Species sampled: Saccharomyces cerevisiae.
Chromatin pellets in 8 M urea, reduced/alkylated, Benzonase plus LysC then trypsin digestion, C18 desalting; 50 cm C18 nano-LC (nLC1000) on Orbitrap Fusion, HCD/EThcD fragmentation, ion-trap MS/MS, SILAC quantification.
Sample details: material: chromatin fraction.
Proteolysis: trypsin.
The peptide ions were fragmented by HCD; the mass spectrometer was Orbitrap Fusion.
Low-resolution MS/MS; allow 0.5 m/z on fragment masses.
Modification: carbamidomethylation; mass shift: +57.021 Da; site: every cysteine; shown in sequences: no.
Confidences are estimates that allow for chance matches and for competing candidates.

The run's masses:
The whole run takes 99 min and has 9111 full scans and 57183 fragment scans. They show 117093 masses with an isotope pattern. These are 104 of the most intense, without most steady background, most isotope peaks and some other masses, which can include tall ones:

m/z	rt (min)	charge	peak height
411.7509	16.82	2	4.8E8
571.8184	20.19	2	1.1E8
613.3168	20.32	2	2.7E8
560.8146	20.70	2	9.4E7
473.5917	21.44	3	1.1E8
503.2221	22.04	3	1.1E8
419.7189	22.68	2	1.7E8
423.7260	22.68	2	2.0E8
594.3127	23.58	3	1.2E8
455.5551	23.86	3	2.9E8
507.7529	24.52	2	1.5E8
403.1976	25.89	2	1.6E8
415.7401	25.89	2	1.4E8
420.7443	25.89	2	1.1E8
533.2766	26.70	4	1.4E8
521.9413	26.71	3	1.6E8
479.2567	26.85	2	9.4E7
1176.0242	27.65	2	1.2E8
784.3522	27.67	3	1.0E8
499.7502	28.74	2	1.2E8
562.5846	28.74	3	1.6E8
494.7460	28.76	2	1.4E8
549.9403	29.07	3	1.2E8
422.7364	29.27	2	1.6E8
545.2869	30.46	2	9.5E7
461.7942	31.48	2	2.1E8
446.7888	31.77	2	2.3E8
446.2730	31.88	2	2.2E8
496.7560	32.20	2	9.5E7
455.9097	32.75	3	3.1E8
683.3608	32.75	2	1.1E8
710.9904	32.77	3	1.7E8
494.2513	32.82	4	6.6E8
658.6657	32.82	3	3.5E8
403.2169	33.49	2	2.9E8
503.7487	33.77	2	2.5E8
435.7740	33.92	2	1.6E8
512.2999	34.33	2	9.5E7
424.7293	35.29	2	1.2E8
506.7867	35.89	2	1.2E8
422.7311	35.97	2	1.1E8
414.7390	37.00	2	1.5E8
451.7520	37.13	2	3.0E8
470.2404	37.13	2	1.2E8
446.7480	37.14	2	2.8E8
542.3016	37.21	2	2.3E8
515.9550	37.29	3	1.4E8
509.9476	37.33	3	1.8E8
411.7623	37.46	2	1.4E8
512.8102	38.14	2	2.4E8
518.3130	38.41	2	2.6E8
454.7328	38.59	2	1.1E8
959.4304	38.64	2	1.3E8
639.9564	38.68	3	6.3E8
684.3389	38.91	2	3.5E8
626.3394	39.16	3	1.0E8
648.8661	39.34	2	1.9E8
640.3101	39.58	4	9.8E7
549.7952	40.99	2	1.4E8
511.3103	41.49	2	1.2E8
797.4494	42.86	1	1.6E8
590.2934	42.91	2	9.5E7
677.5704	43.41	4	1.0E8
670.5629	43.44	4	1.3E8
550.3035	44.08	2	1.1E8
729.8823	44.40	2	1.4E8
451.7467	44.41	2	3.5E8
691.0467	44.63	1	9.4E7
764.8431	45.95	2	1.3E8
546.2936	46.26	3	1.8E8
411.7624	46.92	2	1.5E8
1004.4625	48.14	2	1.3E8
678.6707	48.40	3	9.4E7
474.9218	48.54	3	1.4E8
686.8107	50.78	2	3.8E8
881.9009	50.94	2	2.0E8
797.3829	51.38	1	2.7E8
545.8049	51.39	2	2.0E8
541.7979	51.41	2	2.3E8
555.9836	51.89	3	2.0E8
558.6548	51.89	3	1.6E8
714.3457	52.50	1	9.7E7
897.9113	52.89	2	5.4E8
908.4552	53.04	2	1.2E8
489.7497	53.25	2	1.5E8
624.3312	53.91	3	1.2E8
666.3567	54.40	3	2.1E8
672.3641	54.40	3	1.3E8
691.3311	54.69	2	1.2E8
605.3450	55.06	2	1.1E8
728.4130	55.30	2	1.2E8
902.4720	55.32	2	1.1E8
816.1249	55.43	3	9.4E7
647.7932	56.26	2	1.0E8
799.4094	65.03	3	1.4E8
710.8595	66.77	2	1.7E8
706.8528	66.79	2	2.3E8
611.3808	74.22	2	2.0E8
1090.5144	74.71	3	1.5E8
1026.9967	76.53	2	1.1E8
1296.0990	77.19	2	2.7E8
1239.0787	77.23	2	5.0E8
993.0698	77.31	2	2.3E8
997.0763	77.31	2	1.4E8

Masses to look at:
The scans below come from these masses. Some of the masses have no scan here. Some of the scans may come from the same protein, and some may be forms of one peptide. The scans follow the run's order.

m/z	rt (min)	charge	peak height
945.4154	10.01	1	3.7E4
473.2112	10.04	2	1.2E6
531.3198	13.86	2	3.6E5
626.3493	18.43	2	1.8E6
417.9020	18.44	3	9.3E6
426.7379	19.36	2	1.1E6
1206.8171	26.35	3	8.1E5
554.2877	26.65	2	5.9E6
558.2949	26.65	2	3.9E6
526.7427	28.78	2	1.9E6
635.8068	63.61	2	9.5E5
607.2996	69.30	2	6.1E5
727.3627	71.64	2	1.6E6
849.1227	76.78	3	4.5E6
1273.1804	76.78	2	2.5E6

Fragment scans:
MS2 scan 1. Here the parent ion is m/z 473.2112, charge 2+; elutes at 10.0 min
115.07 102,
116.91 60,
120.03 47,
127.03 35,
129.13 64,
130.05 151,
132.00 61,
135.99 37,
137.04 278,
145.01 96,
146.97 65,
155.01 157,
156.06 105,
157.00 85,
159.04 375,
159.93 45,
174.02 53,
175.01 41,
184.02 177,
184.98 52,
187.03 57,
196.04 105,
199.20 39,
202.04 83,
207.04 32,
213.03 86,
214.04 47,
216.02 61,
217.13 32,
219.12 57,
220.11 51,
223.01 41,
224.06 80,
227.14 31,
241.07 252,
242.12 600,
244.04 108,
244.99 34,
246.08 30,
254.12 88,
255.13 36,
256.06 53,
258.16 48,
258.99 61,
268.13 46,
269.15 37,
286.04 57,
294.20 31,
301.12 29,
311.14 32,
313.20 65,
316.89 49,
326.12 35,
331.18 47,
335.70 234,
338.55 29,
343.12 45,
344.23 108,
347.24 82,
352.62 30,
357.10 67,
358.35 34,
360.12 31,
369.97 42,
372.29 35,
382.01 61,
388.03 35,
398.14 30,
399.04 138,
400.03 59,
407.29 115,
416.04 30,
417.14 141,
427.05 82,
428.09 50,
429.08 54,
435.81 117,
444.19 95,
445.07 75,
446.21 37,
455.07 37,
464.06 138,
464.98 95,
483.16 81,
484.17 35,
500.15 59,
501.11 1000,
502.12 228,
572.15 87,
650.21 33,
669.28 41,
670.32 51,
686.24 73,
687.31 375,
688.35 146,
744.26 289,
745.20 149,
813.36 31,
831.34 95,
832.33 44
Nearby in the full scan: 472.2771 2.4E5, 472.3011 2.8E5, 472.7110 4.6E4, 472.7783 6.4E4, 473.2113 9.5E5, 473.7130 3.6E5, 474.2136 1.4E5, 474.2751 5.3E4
Peptide candidates:
- GGSGWGSDSK[+8.0142], 99%
From: ATP-dependent RNA helicase DED1 (DED1, P06634)
Fragment ions: 115.07 [b2] | 137.04 [y1-H2O] | 155.01 [y1] | 159.04 [imm. W] | 174.02 [a3] | 184.02 [b3-H2O] | 202.04 [b3] | 224.06 [y2-H2O] | 241.07 [b4-H2O] | 242.12 [y2] | 258.99 [b4] | 344.23 [y6++] | 357.10 [y3] | 417.14 [a5] | 427.05 [b5-H2O or y4-NH3] | 444.19 [y4] | 464.06 [p-H2O++] | 483.16 [y5-H2O] | 501.11 [y5] | 669.28 [y6-H2O] | 686.24 [b8-H2O] | 687.31 [y6] | 688.35 [y6 isotope] | 744.26 [y7] | 745.20 [y7 isotope] | 813.36 [y8-H2O] | 831.34 [y8] | 832.33 [y8 isotope]

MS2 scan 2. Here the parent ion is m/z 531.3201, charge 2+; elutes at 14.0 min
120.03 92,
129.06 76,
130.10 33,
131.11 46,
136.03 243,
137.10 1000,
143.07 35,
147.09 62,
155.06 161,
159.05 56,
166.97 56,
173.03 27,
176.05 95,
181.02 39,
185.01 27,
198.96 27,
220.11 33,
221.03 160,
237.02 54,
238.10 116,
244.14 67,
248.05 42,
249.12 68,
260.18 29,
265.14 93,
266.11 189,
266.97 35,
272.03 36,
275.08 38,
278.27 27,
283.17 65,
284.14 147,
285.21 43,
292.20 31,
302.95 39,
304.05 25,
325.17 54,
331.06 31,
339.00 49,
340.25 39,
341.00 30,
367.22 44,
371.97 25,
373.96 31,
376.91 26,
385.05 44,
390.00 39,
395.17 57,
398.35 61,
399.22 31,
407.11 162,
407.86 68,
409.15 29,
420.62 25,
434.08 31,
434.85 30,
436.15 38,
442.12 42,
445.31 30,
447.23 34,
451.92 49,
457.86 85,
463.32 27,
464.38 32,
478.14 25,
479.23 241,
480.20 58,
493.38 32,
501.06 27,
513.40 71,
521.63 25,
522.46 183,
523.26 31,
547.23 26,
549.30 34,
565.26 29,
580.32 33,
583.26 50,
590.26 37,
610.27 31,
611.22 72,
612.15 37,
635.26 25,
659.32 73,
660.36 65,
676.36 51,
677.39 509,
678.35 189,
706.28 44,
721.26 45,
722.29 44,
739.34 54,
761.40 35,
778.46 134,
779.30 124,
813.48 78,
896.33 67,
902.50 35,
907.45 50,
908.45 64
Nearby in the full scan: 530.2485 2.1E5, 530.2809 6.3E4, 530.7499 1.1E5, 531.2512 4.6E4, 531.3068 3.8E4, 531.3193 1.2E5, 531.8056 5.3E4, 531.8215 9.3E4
Peptide candidates:
- FTK[+8.0142]PTPVQK[+8.0142], 99%
From: ATP-dependent RNA helicase DED1 (DED1, P06634) (or a close relative)
Fragment ions: 137.10 [y1-H2O] | 155.06 [y1] | 221.03 [a2] | 249.12 [b2] | 265.14 [y2-H2O] | 266.11 [y2-NH3] | 283.17 [y2] | 367.22 [b3-H2O] | 407.11 [y7++] | 457.86 [y8++] | 479.23 [y4] | 480.20 [y4 isotope] | 522.46 [p-H2O++] | 565.26 [b5-H2O] | 580.32 [y5] | 583.26 [b5] | 659.32 [y6-H2O] | 677.39 [y6] | 678.35 [y6 isotope] | 761.40 [b7-H2O] | 813.48 [y7] | 907.45 [b8]

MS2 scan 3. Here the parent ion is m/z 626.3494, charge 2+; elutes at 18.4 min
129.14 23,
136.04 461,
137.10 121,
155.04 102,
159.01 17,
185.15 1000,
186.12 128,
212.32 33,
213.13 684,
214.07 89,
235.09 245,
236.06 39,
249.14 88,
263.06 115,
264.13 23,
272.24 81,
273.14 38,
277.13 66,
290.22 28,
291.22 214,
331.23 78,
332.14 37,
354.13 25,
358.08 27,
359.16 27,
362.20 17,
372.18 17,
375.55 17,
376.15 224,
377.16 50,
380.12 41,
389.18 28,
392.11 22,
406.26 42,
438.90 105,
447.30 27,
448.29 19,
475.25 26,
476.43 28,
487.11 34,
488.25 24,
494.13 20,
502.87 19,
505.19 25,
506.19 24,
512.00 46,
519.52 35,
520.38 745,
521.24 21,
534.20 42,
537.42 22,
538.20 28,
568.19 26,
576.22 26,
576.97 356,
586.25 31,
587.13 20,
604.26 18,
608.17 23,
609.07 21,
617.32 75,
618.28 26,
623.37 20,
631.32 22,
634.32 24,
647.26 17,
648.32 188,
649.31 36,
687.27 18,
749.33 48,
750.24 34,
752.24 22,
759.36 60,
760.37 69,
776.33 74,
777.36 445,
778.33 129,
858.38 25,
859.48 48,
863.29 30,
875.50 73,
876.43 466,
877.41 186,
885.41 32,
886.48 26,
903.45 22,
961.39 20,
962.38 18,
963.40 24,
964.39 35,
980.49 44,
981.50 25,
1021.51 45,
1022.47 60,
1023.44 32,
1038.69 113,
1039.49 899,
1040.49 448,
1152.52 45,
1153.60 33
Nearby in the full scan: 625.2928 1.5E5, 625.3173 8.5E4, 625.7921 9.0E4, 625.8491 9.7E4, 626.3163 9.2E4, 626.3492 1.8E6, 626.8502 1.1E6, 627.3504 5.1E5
Peptide candidates:
- VLYVENQDK[+8.0142]K[+8.0142], 99%
From: ATP-dependent RNA helicase DED1 (DED1, P06634)
Fragment ions: 136.04 [imm. Y] | 155.04 [y1] | 185.15 [a2] | 213.13 [b2] | 291.22 [y2] | 358.08 [b3-H2O] | 376.15 [b3] | 377.16 [b3 isotope] | 406.26 [y3] | 438.90 [y7++] | 447.30 [a4] | 475.25 [b4] | 520.38 [y8++] | 534.20 [y4] | 576.97 [y9++] | 586.25 [b5-H2O] | 604.26 [b5] | 631.32 [y5-NH3] | 648.32 [y5] | 649.31 [y5 isotope] | 759.36 [y6-H2O] | 760.37 [y6-NH3] | 777.36 [y6] | 778.33 [y6 isotope] | 858.38 [y7-H2O] | 859.48 [y7-NH3] | 876.43 [y7] | 877.41 [y7 isotope] | 961.39 [b8] | 1021.51 [y8-H2O] | 1022.47 [y8-NH3] | 1023.44 [y8-NH3 isotope] | 1039.49 [y8] | 1040.49 [y8 isotope] | 1152.52 [y9] | 1153.60 [y9 isotope]

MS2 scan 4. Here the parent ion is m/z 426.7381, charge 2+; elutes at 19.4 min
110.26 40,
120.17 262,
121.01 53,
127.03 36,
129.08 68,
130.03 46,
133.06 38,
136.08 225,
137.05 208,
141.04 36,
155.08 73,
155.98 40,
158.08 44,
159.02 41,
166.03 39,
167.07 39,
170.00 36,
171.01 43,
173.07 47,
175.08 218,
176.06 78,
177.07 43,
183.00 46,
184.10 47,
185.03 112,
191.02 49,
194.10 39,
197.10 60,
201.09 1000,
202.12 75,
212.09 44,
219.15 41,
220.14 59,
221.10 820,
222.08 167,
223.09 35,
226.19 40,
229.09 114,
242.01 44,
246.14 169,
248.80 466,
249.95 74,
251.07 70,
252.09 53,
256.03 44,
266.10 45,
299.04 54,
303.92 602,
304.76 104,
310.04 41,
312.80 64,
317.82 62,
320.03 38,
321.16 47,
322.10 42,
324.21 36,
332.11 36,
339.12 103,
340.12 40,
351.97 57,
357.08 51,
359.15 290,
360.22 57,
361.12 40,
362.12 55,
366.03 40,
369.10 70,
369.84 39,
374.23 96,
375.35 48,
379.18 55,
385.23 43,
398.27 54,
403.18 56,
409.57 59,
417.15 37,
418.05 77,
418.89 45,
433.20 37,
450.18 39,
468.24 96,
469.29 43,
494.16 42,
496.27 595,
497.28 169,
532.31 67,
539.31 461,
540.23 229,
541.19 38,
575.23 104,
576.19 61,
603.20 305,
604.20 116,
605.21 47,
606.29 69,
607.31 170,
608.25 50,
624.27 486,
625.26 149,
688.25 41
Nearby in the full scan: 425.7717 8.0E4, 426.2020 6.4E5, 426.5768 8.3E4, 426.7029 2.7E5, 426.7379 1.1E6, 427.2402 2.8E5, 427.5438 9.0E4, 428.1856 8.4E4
Peptide candidates:
- DIQHLAR, 98%
From: ATP-dependent RNA helicase DED1 (DED1, P06634) (or a close relative)
Fragment ions: 158.08 [y1-NH3] | 175.08 [y1] | 201.09 [a2] | 229.09 [b2] | 246.14 [y2] | 248.80 [y4++] | 339.12 [b3-H2O] | 357.08 [b3] | 359.15 [y3] | 360.22 [y3 isotope] | 494.16 [b4] | 496.27 [y4] | 497.28 [y4 isotope] | 607.31 [b5] | 608.25 [b5 isotope] | 624.27 [y5] | 625.26 [y5 isotope]

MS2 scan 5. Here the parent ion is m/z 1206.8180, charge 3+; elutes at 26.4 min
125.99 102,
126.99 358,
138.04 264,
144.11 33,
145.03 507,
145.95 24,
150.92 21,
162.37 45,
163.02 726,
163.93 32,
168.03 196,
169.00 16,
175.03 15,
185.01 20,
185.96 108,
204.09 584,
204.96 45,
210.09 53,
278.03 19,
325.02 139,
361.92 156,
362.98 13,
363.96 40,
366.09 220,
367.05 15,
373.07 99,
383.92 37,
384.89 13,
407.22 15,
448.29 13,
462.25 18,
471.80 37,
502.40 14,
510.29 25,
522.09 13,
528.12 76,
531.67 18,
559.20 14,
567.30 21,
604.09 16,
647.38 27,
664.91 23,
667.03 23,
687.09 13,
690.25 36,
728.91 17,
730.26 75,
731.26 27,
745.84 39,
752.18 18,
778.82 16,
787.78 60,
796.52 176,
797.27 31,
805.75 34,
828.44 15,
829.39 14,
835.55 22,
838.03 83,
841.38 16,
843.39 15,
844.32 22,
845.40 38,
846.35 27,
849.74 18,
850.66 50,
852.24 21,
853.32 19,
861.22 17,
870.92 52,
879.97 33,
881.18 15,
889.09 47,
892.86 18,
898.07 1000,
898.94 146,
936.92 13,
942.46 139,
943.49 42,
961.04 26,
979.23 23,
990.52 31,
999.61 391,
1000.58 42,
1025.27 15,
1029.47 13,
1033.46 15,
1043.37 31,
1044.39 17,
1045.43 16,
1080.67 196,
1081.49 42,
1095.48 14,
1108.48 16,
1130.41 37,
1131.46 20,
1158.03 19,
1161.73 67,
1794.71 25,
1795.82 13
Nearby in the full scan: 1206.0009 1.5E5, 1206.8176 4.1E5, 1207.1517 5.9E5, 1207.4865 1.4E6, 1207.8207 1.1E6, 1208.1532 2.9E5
Peptide candidates: no peptide assigned

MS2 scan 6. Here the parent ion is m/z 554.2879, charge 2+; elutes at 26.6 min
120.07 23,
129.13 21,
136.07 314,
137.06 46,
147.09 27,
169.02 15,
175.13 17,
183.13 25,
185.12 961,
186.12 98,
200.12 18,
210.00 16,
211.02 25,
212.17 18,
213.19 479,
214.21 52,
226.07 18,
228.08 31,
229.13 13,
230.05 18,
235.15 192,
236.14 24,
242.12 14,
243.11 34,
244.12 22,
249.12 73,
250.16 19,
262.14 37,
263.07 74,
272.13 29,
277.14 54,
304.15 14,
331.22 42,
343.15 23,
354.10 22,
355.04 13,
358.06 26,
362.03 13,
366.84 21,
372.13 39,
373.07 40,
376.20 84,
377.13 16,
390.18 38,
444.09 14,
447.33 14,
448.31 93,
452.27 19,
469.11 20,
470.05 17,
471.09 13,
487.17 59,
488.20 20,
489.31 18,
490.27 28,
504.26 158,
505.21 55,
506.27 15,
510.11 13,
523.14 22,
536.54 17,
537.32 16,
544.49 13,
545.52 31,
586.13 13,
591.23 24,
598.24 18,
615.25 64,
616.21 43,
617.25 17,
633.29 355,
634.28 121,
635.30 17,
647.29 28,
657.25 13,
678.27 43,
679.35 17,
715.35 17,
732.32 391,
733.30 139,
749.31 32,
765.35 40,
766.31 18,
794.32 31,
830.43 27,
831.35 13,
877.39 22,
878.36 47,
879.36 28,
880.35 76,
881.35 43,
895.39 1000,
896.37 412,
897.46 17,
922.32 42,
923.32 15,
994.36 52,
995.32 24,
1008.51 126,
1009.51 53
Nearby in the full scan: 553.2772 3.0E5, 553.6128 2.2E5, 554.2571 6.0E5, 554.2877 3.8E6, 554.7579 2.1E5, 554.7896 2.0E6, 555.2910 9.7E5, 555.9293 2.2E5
Compared with scan 3, the neutral mass is about 144.12 Da lighter. The peaks in common include that scan's b2 and b3. Moved by the same mass: scan 3's y2 to 147.09 (y1 here), y3 to 262.14 (y2 here), y4 to 390.18 (y3 here), y5 to 504.26 (y4 here), y6 to 633.29 (y5 here).
Peptide candidates:
- VLYVENQDK, 99%
From: ATP-dependent RNA helicase DED1 (DED1, P06634)
Fragment ions: 129.13 [y1-H2O] | 136.07 [imm. Y] | 147.09 [y1] | 185.12 [a2] | 213.19 [b2] | 262.14 [y2] | 372.13 [y3-H2O] | 376.20 [b3] | 377.13 [b3 isotope] | 390.18 [y3] | 448.31 [y7++] | 487.17 [y4-NH3] | 488.20 [y4-NH3 isotope] | 504.26 [y4] | 505.21 [y4 isotope] | 615.25 [y5-H2O] | 633.29 [y5] | 634.28 [y5 isotope] | 732.32 [y6] | 733.30 [y6 isotope] | 877.39 [y7-H2O] | 878.36 [y7-NH3] | 879.36 [y7-NH3 isotope] | 895.39 [y7] | 896.37 [y7 isotope] | 1008.51 [y8] | 1009.51 [y8 isotope]

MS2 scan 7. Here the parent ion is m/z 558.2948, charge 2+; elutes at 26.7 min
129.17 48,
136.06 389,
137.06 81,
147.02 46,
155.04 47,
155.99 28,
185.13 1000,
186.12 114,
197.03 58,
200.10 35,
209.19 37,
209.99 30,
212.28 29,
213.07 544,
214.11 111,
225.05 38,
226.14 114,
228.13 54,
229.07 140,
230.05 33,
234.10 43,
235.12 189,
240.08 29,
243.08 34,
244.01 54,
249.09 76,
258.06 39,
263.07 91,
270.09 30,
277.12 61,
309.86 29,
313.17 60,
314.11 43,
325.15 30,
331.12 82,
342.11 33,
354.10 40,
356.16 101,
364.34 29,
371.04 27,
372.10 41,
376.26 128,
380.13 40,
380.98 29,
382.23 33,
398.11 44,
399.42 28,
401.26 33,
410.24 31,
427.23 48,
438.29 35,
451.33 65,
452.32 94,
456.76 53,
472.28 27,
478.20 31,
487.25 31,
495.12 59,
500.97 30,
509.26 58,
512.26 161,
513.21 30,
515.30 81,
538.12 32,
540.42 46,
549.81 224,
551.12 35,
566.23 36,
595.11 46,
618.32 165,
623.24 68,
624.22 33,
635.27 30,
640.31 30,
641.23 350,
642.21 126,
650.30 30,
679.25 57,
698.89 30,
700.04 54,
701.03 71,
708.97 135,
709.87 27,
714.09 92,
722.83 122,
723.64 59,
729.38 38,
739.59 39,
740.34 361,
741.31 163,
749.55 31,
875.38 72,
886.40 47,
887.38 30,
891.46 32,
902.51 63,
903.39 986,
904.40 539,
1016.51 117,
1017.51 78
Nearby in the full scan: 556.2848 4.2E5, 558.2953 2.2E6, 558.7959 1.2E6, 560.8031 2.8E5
Compared with scan 6, this peptide measures about 8.01 Da heavier. Shared peaks include that scan's b2 and b3. Shifted by that mass: scan 6's y1 to 155.04, y2 to 270.09, y3 to 398.11, y4 to 512.26, y5 to 641.23.
Peptide candidates:
- VLYVENQDK[+8.0142], 99%
From: ATP-dependent RNA helicase DED1 (DED1, P06634)
Fragment ions: 136.06 [imm. Y] | 155.04 [y1] | 185.13 [a2] | 213.07 [b2] | 270.09 [y2] | 376.26 [b3] | 380.13 [y3-H2O] | 398.11 [y3] | 452.32 [y7++] | 512.26 [y4] | 513.21 [y4 isotope] | 623.24 [y5-H2O] | 641.23 [y5] | 642.21 [y5 isotope] | 740.34 [y6] | 741.31 [y6 isotope] | 886.40 [y7-NH3] | 887.38 [y7-NH3 isotope] | 903.39 [y7] | 904.40 [y7 isotope] | 1016.51 [y8] | 1017.51 [y8 isotope]

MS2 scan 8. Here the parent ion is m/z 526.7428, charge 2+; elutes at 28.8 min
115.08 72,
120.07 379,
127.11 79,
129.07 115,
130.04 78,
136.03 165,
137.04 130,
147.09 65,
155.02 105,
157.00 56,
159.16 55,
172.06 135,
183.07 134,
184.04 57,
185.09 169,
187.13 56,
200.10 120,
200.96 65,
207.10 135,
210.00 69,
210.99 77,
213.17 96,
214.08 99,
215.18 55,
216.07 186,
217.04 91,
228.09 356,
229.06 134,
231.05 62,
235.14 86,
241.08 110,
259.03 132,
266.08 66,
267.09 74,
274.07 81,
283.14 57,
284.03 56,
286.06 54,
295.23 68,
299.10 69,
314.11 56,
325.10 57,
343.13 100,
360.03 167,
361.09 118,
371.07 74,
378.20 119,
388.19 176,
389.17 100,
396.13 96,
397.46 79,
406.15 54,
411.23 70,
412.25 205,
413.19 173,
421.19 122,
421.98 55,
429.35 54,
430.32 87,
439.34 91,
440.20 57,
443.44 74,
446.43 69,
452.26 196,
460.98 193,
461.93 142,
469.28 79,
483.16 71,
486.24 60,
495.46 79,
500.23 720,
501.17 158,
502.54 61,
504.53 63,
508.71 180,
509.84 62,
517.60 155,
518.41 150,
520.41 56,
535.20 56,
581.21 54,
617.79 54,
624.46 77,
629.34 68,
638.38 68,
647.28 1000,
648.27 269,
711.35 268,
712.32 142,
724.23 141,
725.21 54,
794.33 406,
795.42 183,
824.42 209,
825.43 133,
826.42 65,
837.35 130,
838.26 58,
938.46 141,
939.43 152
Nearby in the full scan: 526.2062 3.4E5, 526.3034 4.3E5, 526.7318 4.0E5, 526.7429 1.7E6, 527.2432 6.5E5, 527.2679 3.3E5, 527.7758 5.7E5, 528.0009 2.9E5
Peptide candidates:
- GGGSFFSNNR[+10.0083], 99%
From: ATP-dependent RNA helicase DED1 (DED1, P06634)
Fragment ions: 115.08 [b2] | 120.07 [imm. F] | 172.06 [b3] | 185.09 [y1] | 231.05 [a4] | 241.08 [b4-H2O] | 259.03 [b4] | 299.10 [y2] | 388.19 [b5-H2O] | 396.13 [y3-NH3] | 406.15 [b5] | 413.19 [y3] | 483.16 [y4-NH3] | 500.23 [y4] | 501.17 [y4 isotope] | 517.60 [p-H2O++] | 535.20 [b6-H2O] | 629.34 [y5-H2O] | 647.28 [y5] | 648.27 [y5 isotope] | 794.33 [y6] | 795.42 [y6 isotope] | 938.46 [y8]

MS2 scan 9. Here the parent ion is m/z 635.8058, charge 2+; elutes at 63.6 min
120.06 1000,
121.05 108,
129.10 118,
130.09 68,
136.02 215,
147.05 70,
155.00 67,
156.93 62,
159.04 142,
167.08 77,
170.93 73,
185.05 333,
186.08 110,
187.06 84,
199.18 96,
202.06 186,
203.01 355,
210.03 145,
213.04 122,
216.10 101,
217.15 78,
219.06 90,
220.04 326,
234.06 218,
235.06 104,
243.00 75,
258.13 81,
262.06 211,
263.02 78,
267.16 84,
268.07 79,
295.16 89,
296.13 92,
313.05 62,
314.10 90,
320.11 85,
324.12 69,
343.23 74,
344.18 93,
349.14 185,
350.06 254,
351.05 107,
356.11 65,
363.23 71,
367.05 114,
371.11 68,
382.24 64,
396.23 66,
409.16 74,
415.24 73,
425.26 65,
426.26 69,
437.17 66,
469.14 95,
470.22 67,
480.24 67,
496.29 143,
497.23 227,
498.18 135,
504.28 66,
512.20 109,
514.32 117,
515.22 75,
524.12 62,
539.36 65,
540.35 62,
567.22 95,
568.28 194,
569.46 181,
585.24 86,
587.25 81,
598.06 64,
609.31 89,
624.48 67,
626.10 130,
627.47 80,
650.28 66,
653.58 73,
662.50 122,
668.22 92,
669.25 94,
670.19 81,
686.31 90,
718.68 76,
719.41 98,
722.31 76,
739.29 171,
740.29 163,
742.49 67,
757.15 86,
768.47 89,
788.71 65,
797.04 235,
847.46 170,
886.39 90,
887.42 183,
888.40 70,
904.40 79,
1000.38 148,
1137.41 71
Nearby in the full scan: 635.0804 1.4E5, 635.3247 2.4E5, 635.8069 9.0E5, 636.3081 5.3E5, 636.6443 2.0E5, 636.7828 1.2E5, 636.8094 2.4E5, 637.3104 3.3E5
Peptide candidates:
- AGNTGLATAFFNS, 98%
From: ATP-dependent RNA helicase DED1 (DED1, P06634)
Fragment ions: 120.06 [imm. F] | 129.10 [b2] | 202.06 [y2-H2O] | 203.01 [y2-NH3] | 220.04 [y2] | 243.00 [b3] | 344.18 [b4] | 349.14 [y3-H2O] | 350.06 [y3-NH3] | 367.05 [y3] | 496.29 [b6-H2O or y4-H2O] | 497.23 [b6-NH3 or y4-NH3] | 514.32 [y4 or b6] | 567.22 [b7-H2O or y5-H2O] | 568.28 [b7-NH3 or y5-NH3] | 585.24 [y5 or b7] | 668.22 [b8-H2O or y6-H2O] | 669.25 [b8-NH3 or y6-NH3] | 686.31 [y6 or b8] | 739.29 [b9-H2O or y7-H2O] | 757.15 [y7 or b9] | 886.39 [b10-H2O] | 887.42 [b10-NH3] | 888.40 [b10-NH3 isotope] | 904.40 [b10]

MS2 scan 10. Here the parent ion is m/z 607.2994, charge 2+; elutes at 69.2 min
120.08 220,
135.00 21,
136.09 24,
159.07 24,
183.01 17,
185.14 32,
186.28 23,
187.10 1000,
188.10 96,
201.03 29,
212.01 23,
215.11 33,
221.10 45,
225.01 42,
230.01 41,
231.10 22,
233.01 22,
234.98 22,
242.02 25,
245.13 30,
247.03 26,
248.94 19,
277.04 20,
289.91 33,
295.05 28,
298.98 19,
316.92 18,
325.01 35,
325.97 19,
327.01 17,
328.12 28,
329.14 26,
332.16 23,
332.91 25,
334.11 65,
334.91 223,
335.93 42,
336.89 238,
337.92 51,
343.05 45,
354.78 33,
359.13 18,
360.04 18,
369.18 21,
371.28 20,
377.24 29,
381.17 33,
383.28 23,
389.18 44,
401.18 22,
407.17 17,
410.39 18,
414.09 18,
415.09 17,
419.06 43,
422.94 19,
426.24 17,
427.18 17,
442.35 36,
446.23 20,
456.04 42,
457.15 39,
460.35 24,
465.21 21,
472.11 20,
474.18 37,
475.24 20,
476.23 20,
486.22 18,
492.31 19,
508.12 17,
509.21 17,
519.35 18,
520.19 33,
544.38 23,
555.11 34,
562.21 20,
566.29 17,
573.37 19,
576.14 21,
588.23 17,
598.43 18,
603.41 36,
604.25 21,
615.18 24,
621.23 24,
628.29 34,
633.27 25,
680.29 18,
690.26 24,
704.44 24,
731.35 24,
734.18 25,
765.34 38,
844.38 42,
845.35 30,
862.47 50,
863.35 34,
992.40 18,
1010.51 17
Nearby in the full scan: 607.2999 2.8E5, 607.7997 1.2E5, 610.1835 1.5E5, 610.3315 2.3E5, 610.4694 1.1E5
Peptide candidates:
- QTLMFSATFPA, 99%
From: ATP-dependent RNA helicase DED1 (DED1, P06634)
Fragment ions: 120.08 [imm. F] | 187.10 [y2] | 212.01 [b2-H2O] | 230.01 [b2] | 334.11 [y3] | 343.05 [b3] | 474.18 [b4] | 621.23 [b5] | 690.26 [b6-H2O]

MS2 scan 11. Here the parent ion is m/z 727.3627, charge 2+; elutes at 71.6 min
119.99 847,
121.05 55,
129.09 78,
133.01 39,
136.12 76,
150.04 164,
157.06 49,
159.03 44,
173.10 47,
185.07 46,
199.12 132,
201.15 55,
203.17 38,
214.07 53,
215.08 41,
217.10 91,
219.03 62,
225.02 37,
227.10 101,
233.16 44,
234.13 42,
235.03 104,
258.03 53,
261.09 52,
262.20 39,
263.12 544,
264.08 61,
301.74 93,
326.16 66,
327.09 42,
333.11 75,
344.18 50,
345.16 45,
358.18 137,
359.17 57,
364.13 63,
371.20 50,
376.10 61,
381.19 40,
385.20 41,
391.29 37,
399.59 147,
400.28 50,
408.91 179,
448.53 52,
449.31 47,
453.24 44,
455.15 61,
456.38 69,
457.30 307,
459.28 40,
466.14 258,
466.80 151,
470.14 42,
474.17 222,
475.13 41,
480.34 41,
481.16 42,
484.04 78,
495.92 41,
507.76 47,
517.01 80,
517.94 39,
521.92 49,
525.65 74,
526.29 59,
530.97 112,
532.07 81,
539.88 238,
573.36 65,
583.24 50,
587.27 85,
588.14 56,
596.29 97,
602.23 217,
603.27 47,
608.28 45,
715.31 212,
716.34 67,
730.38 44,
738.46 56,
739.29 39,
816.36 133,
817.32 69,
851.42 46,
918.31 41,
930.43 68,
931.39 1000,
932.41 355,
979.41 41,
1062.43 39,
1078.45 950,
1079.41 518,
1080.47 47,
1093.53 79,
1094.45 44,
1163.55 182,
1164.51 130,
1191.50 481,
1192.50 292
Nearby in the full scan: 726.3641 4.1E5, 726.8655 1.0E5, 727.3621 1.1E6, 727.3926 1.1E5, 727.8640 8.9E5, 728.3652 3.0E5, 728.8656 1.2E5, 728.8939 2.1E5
Peptide candidates:
- RMADQLTDFLIM, 99%
From: ATP-dependent RNA helicase DED1 (DED1, P06634) (or a close relative)
Fragment ions: 119.99 [imm. F] | 129.09 [a1] | 150.04 [y1] | 263.12 [y2] | 358.18 [y3-H2O] | 376.10 [y3] | 408.91 [b7++] | 466.14 [b8++] | 474.17 [b4] | 475.13 [b4 isotope] | 539.88 [b9++] | 596.29 [b10++] | 602.23 [b5] | 603.27 [b5 isotope] | 715.31 [b6] | 716.34 [b6 isotope] | 816.36 [b7] | 817.32 [b7 isotope] | 931.39 [b8] | 932.41 [b8 isotope] | 1078.45 [b9] | 1079.41 [b9 isotope] | 1163.55 [a10] | 1191.50 [b10] | 1192.50 [b10 isotope]

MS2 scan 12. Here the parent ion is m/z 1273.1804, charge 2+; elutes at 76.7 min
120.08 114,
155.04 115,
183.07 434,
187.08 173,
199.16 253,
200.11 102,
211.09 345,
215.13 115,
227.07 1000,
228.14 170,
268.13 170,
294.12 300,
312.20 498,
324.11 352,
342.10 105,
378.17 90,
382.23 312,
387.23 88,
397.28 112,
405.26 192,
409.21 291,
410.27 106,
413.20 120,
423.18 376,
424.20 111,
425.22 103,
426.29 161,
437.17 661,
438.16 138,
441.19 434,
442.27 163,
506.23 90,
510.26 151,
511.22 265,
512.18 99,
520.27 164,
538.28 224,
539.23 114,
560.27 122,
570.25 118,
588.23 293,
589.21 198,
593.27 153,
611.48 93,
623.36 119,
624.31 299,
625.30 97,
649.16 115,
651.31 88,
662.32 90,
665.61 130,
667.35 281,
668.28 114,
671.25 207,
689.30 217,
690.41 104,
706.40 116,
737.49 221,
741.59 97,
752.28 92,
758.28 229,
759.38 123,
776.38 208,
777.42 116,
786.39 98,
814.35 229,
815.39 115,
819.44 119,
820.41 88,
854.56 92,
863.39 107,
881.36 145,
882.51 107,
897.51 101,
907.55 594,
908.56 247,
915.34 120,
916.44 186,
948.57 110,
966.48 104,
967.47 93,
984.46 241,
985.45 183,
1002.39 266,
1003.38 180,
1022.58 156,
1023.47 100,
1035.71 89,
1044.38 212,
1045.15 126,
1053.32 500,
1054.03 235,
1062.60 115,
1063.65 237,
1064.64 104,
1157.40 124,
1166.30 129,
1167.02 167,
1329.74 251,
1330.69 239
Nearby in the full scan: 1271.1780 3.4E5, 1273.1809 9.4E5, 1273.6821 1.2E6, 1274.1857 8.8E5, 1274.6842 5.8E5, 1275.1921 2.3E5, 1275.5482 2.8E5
Peptide candidates:
- DVPEPITEFTSPPLDGLLLENIK[+8.0142], 99%
From: ATP-dependent RNA helicase DED1 (DED1, P06634)
Fragment ions: 120.08 [imm. F] | 155.04 [y1] | 187.08 [a2] | 215.13 [b2] | 268.13 [y2] | 294.12 [b3-H2O] | 312.20 [b3] | 382.23 [y3] | 413.20 [a4] | 423.18 [b4-H2O] | 424.20 [b4-H2O isotope] | 441.19 [b4] | 442.27 [b4 isotope] | 510.26 [a5] | 511.22 [y4] | 512.18 [y4 isotope] | 520.27 [b5-H2O] | 538.28 [b5] | 623.36 [a6] | 624.31 [y5] | 625.30 [y5 isotope] | 651.31 [b6] | 665.61 [y12++] | 737.49 [y6] | 752.28 [b7] | 863.39 [b8-H2O] | 881.36 [b8] | 897.51 [y16++] | 907.55 [y8] | 908.56 [y8 isotope] | 1022.58 [y9] | 1023.47 [y9 isotope] | 1053.32 [y19++] | 1166.30 [y21++] | 1329.74 [y12] | 1330.69 [y12 isotope]

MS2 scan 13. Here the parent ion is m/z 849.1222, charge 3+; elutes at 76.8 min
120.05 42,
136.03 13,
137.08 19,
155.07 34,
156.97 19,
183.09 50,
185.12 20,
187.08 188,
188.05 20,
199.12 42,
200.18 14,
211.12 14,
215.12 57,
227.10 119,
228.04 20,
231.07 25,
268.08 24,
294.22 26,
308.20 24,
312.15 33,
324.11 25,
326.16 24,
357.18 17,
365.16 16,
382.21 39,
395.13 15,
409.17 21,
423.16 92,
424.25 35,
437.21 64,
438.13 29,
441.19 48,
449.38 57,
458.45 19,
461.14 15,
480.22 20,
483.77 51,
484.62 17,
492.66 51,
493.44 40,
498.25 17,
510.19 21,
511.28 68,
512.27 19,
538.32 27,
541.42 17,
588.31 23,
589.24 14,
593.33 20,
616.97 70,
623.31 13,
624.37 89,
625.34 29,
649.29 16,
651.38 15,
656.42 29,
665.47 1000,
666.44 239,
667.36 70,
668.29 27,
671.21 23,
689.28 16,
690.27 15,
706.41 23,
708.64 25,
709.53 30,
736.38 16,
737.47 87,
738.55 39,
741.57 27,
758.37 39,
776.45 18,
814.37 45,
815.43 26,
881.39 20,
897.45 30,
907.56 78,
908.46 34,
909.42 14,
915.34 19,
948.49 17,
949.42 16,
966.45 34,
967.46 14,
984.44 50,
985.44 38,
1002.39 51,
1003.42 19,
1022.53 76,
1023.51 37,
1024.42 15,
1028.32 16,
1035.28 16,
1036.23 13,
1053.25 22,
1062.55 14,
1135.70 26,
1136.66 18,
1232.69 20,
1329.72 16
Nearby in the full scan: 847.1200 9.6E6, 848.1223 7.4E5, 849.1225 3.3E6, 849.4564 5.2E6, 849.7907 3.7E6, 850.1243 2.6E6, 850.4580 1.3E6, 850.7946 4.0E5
The same neutral mass as scan 12, at another charge and at about the same time. Shared peaks include scan 12's y4, y5, y6, y8, y9, y12++, y16++ and y19++.
Peptide candidates:
- DVPEPITEFTSPPLDGLLLENIK[+8.0142], 99%
From: ATP-dependent RNA helicase DED1 (DED1, P06634)
Fragment ions: 120.05 [imm. F] | 155.07 [y1] | 187.08 [a2] | 215.12 [b2] | 294.22 [b3-H2O] | 312.15 [b3] | 382.21 [y3] | 423.16 [b4-H2O] | 424.25 [b4-H2O isotope] | 441.19 [b4] | 511.28 [y4] | 512.27 [y4 isotope] | 538.32 [b5] | 616.97 [y11++] | 624.37 [y5] | 625.34 [y5 isotope] | 665.47 [y12++] | 737.47 [y6] | 738.55 [y6 isotope] | 897.45 [y16++] | 907.56 [y8] | 908.46 [y8 isotope] | 1022.53 [y9] | 1023.51 [y9 isotope] | 1053.25 [y19++] | 1135.70 [y10] | 1136.66 [y10 isotope] | 1232.69 [y11]

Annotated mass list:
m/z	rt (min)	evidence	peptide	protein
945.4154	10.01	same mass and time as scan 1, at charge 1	GGSGWGSDSK[+8.0142]	DED1
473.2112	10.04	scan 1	GGSGWGSDSK[+8.0142]	DED1
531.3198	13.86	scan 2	FTK[+8.0142]PTPVQK[+8.0142]	DED1 (or a close relative)
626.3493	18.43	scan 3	VLYVENQDK[+8.0142]K[+8.0142]	DED1
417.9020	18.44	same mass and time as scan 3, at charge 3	VLYVENQDK[+8.0142]K[+8.0142]	DED1
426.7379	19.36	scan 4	DIQHLAR	DED1 (or a close relative)
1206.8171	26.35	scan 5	unknown	-
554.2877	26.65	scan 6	VLYVENQDK	DED1
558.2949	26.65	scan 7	VLYVENQDK[+8.0142]	DED1
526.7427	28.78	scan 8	GGGSFFSNNR[+10.0083]	DED1
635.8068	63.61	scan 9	AGNTGLATAFFNS	DED1
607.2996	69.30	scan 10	QTLMFSATFPA	DED1
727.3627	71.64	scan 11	RMADQLTDFLIM	DED1 (or a close relative)
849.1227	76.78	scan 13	DVPEPITEFTSPPLDGLLLENIK[+8.0142]	DED1
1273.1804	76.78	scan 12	DVPEPITEFTSPPLDGLLLENIK[+8.0142]	DED1

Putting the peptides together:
- Scans 1, 2, 3, 4, 6, 7, 8, 9, 10, 11, 12 and 13: 10 peptides of ATP-dependent RNA helicase DED1 (DED1, P06634). These scans cover residues 52-61, 136-158, 162-170, 336-353, 378-387, 410-421, 493-505 and 579-588 of its 604 residues. 3 of the peptides could also come from a close relative.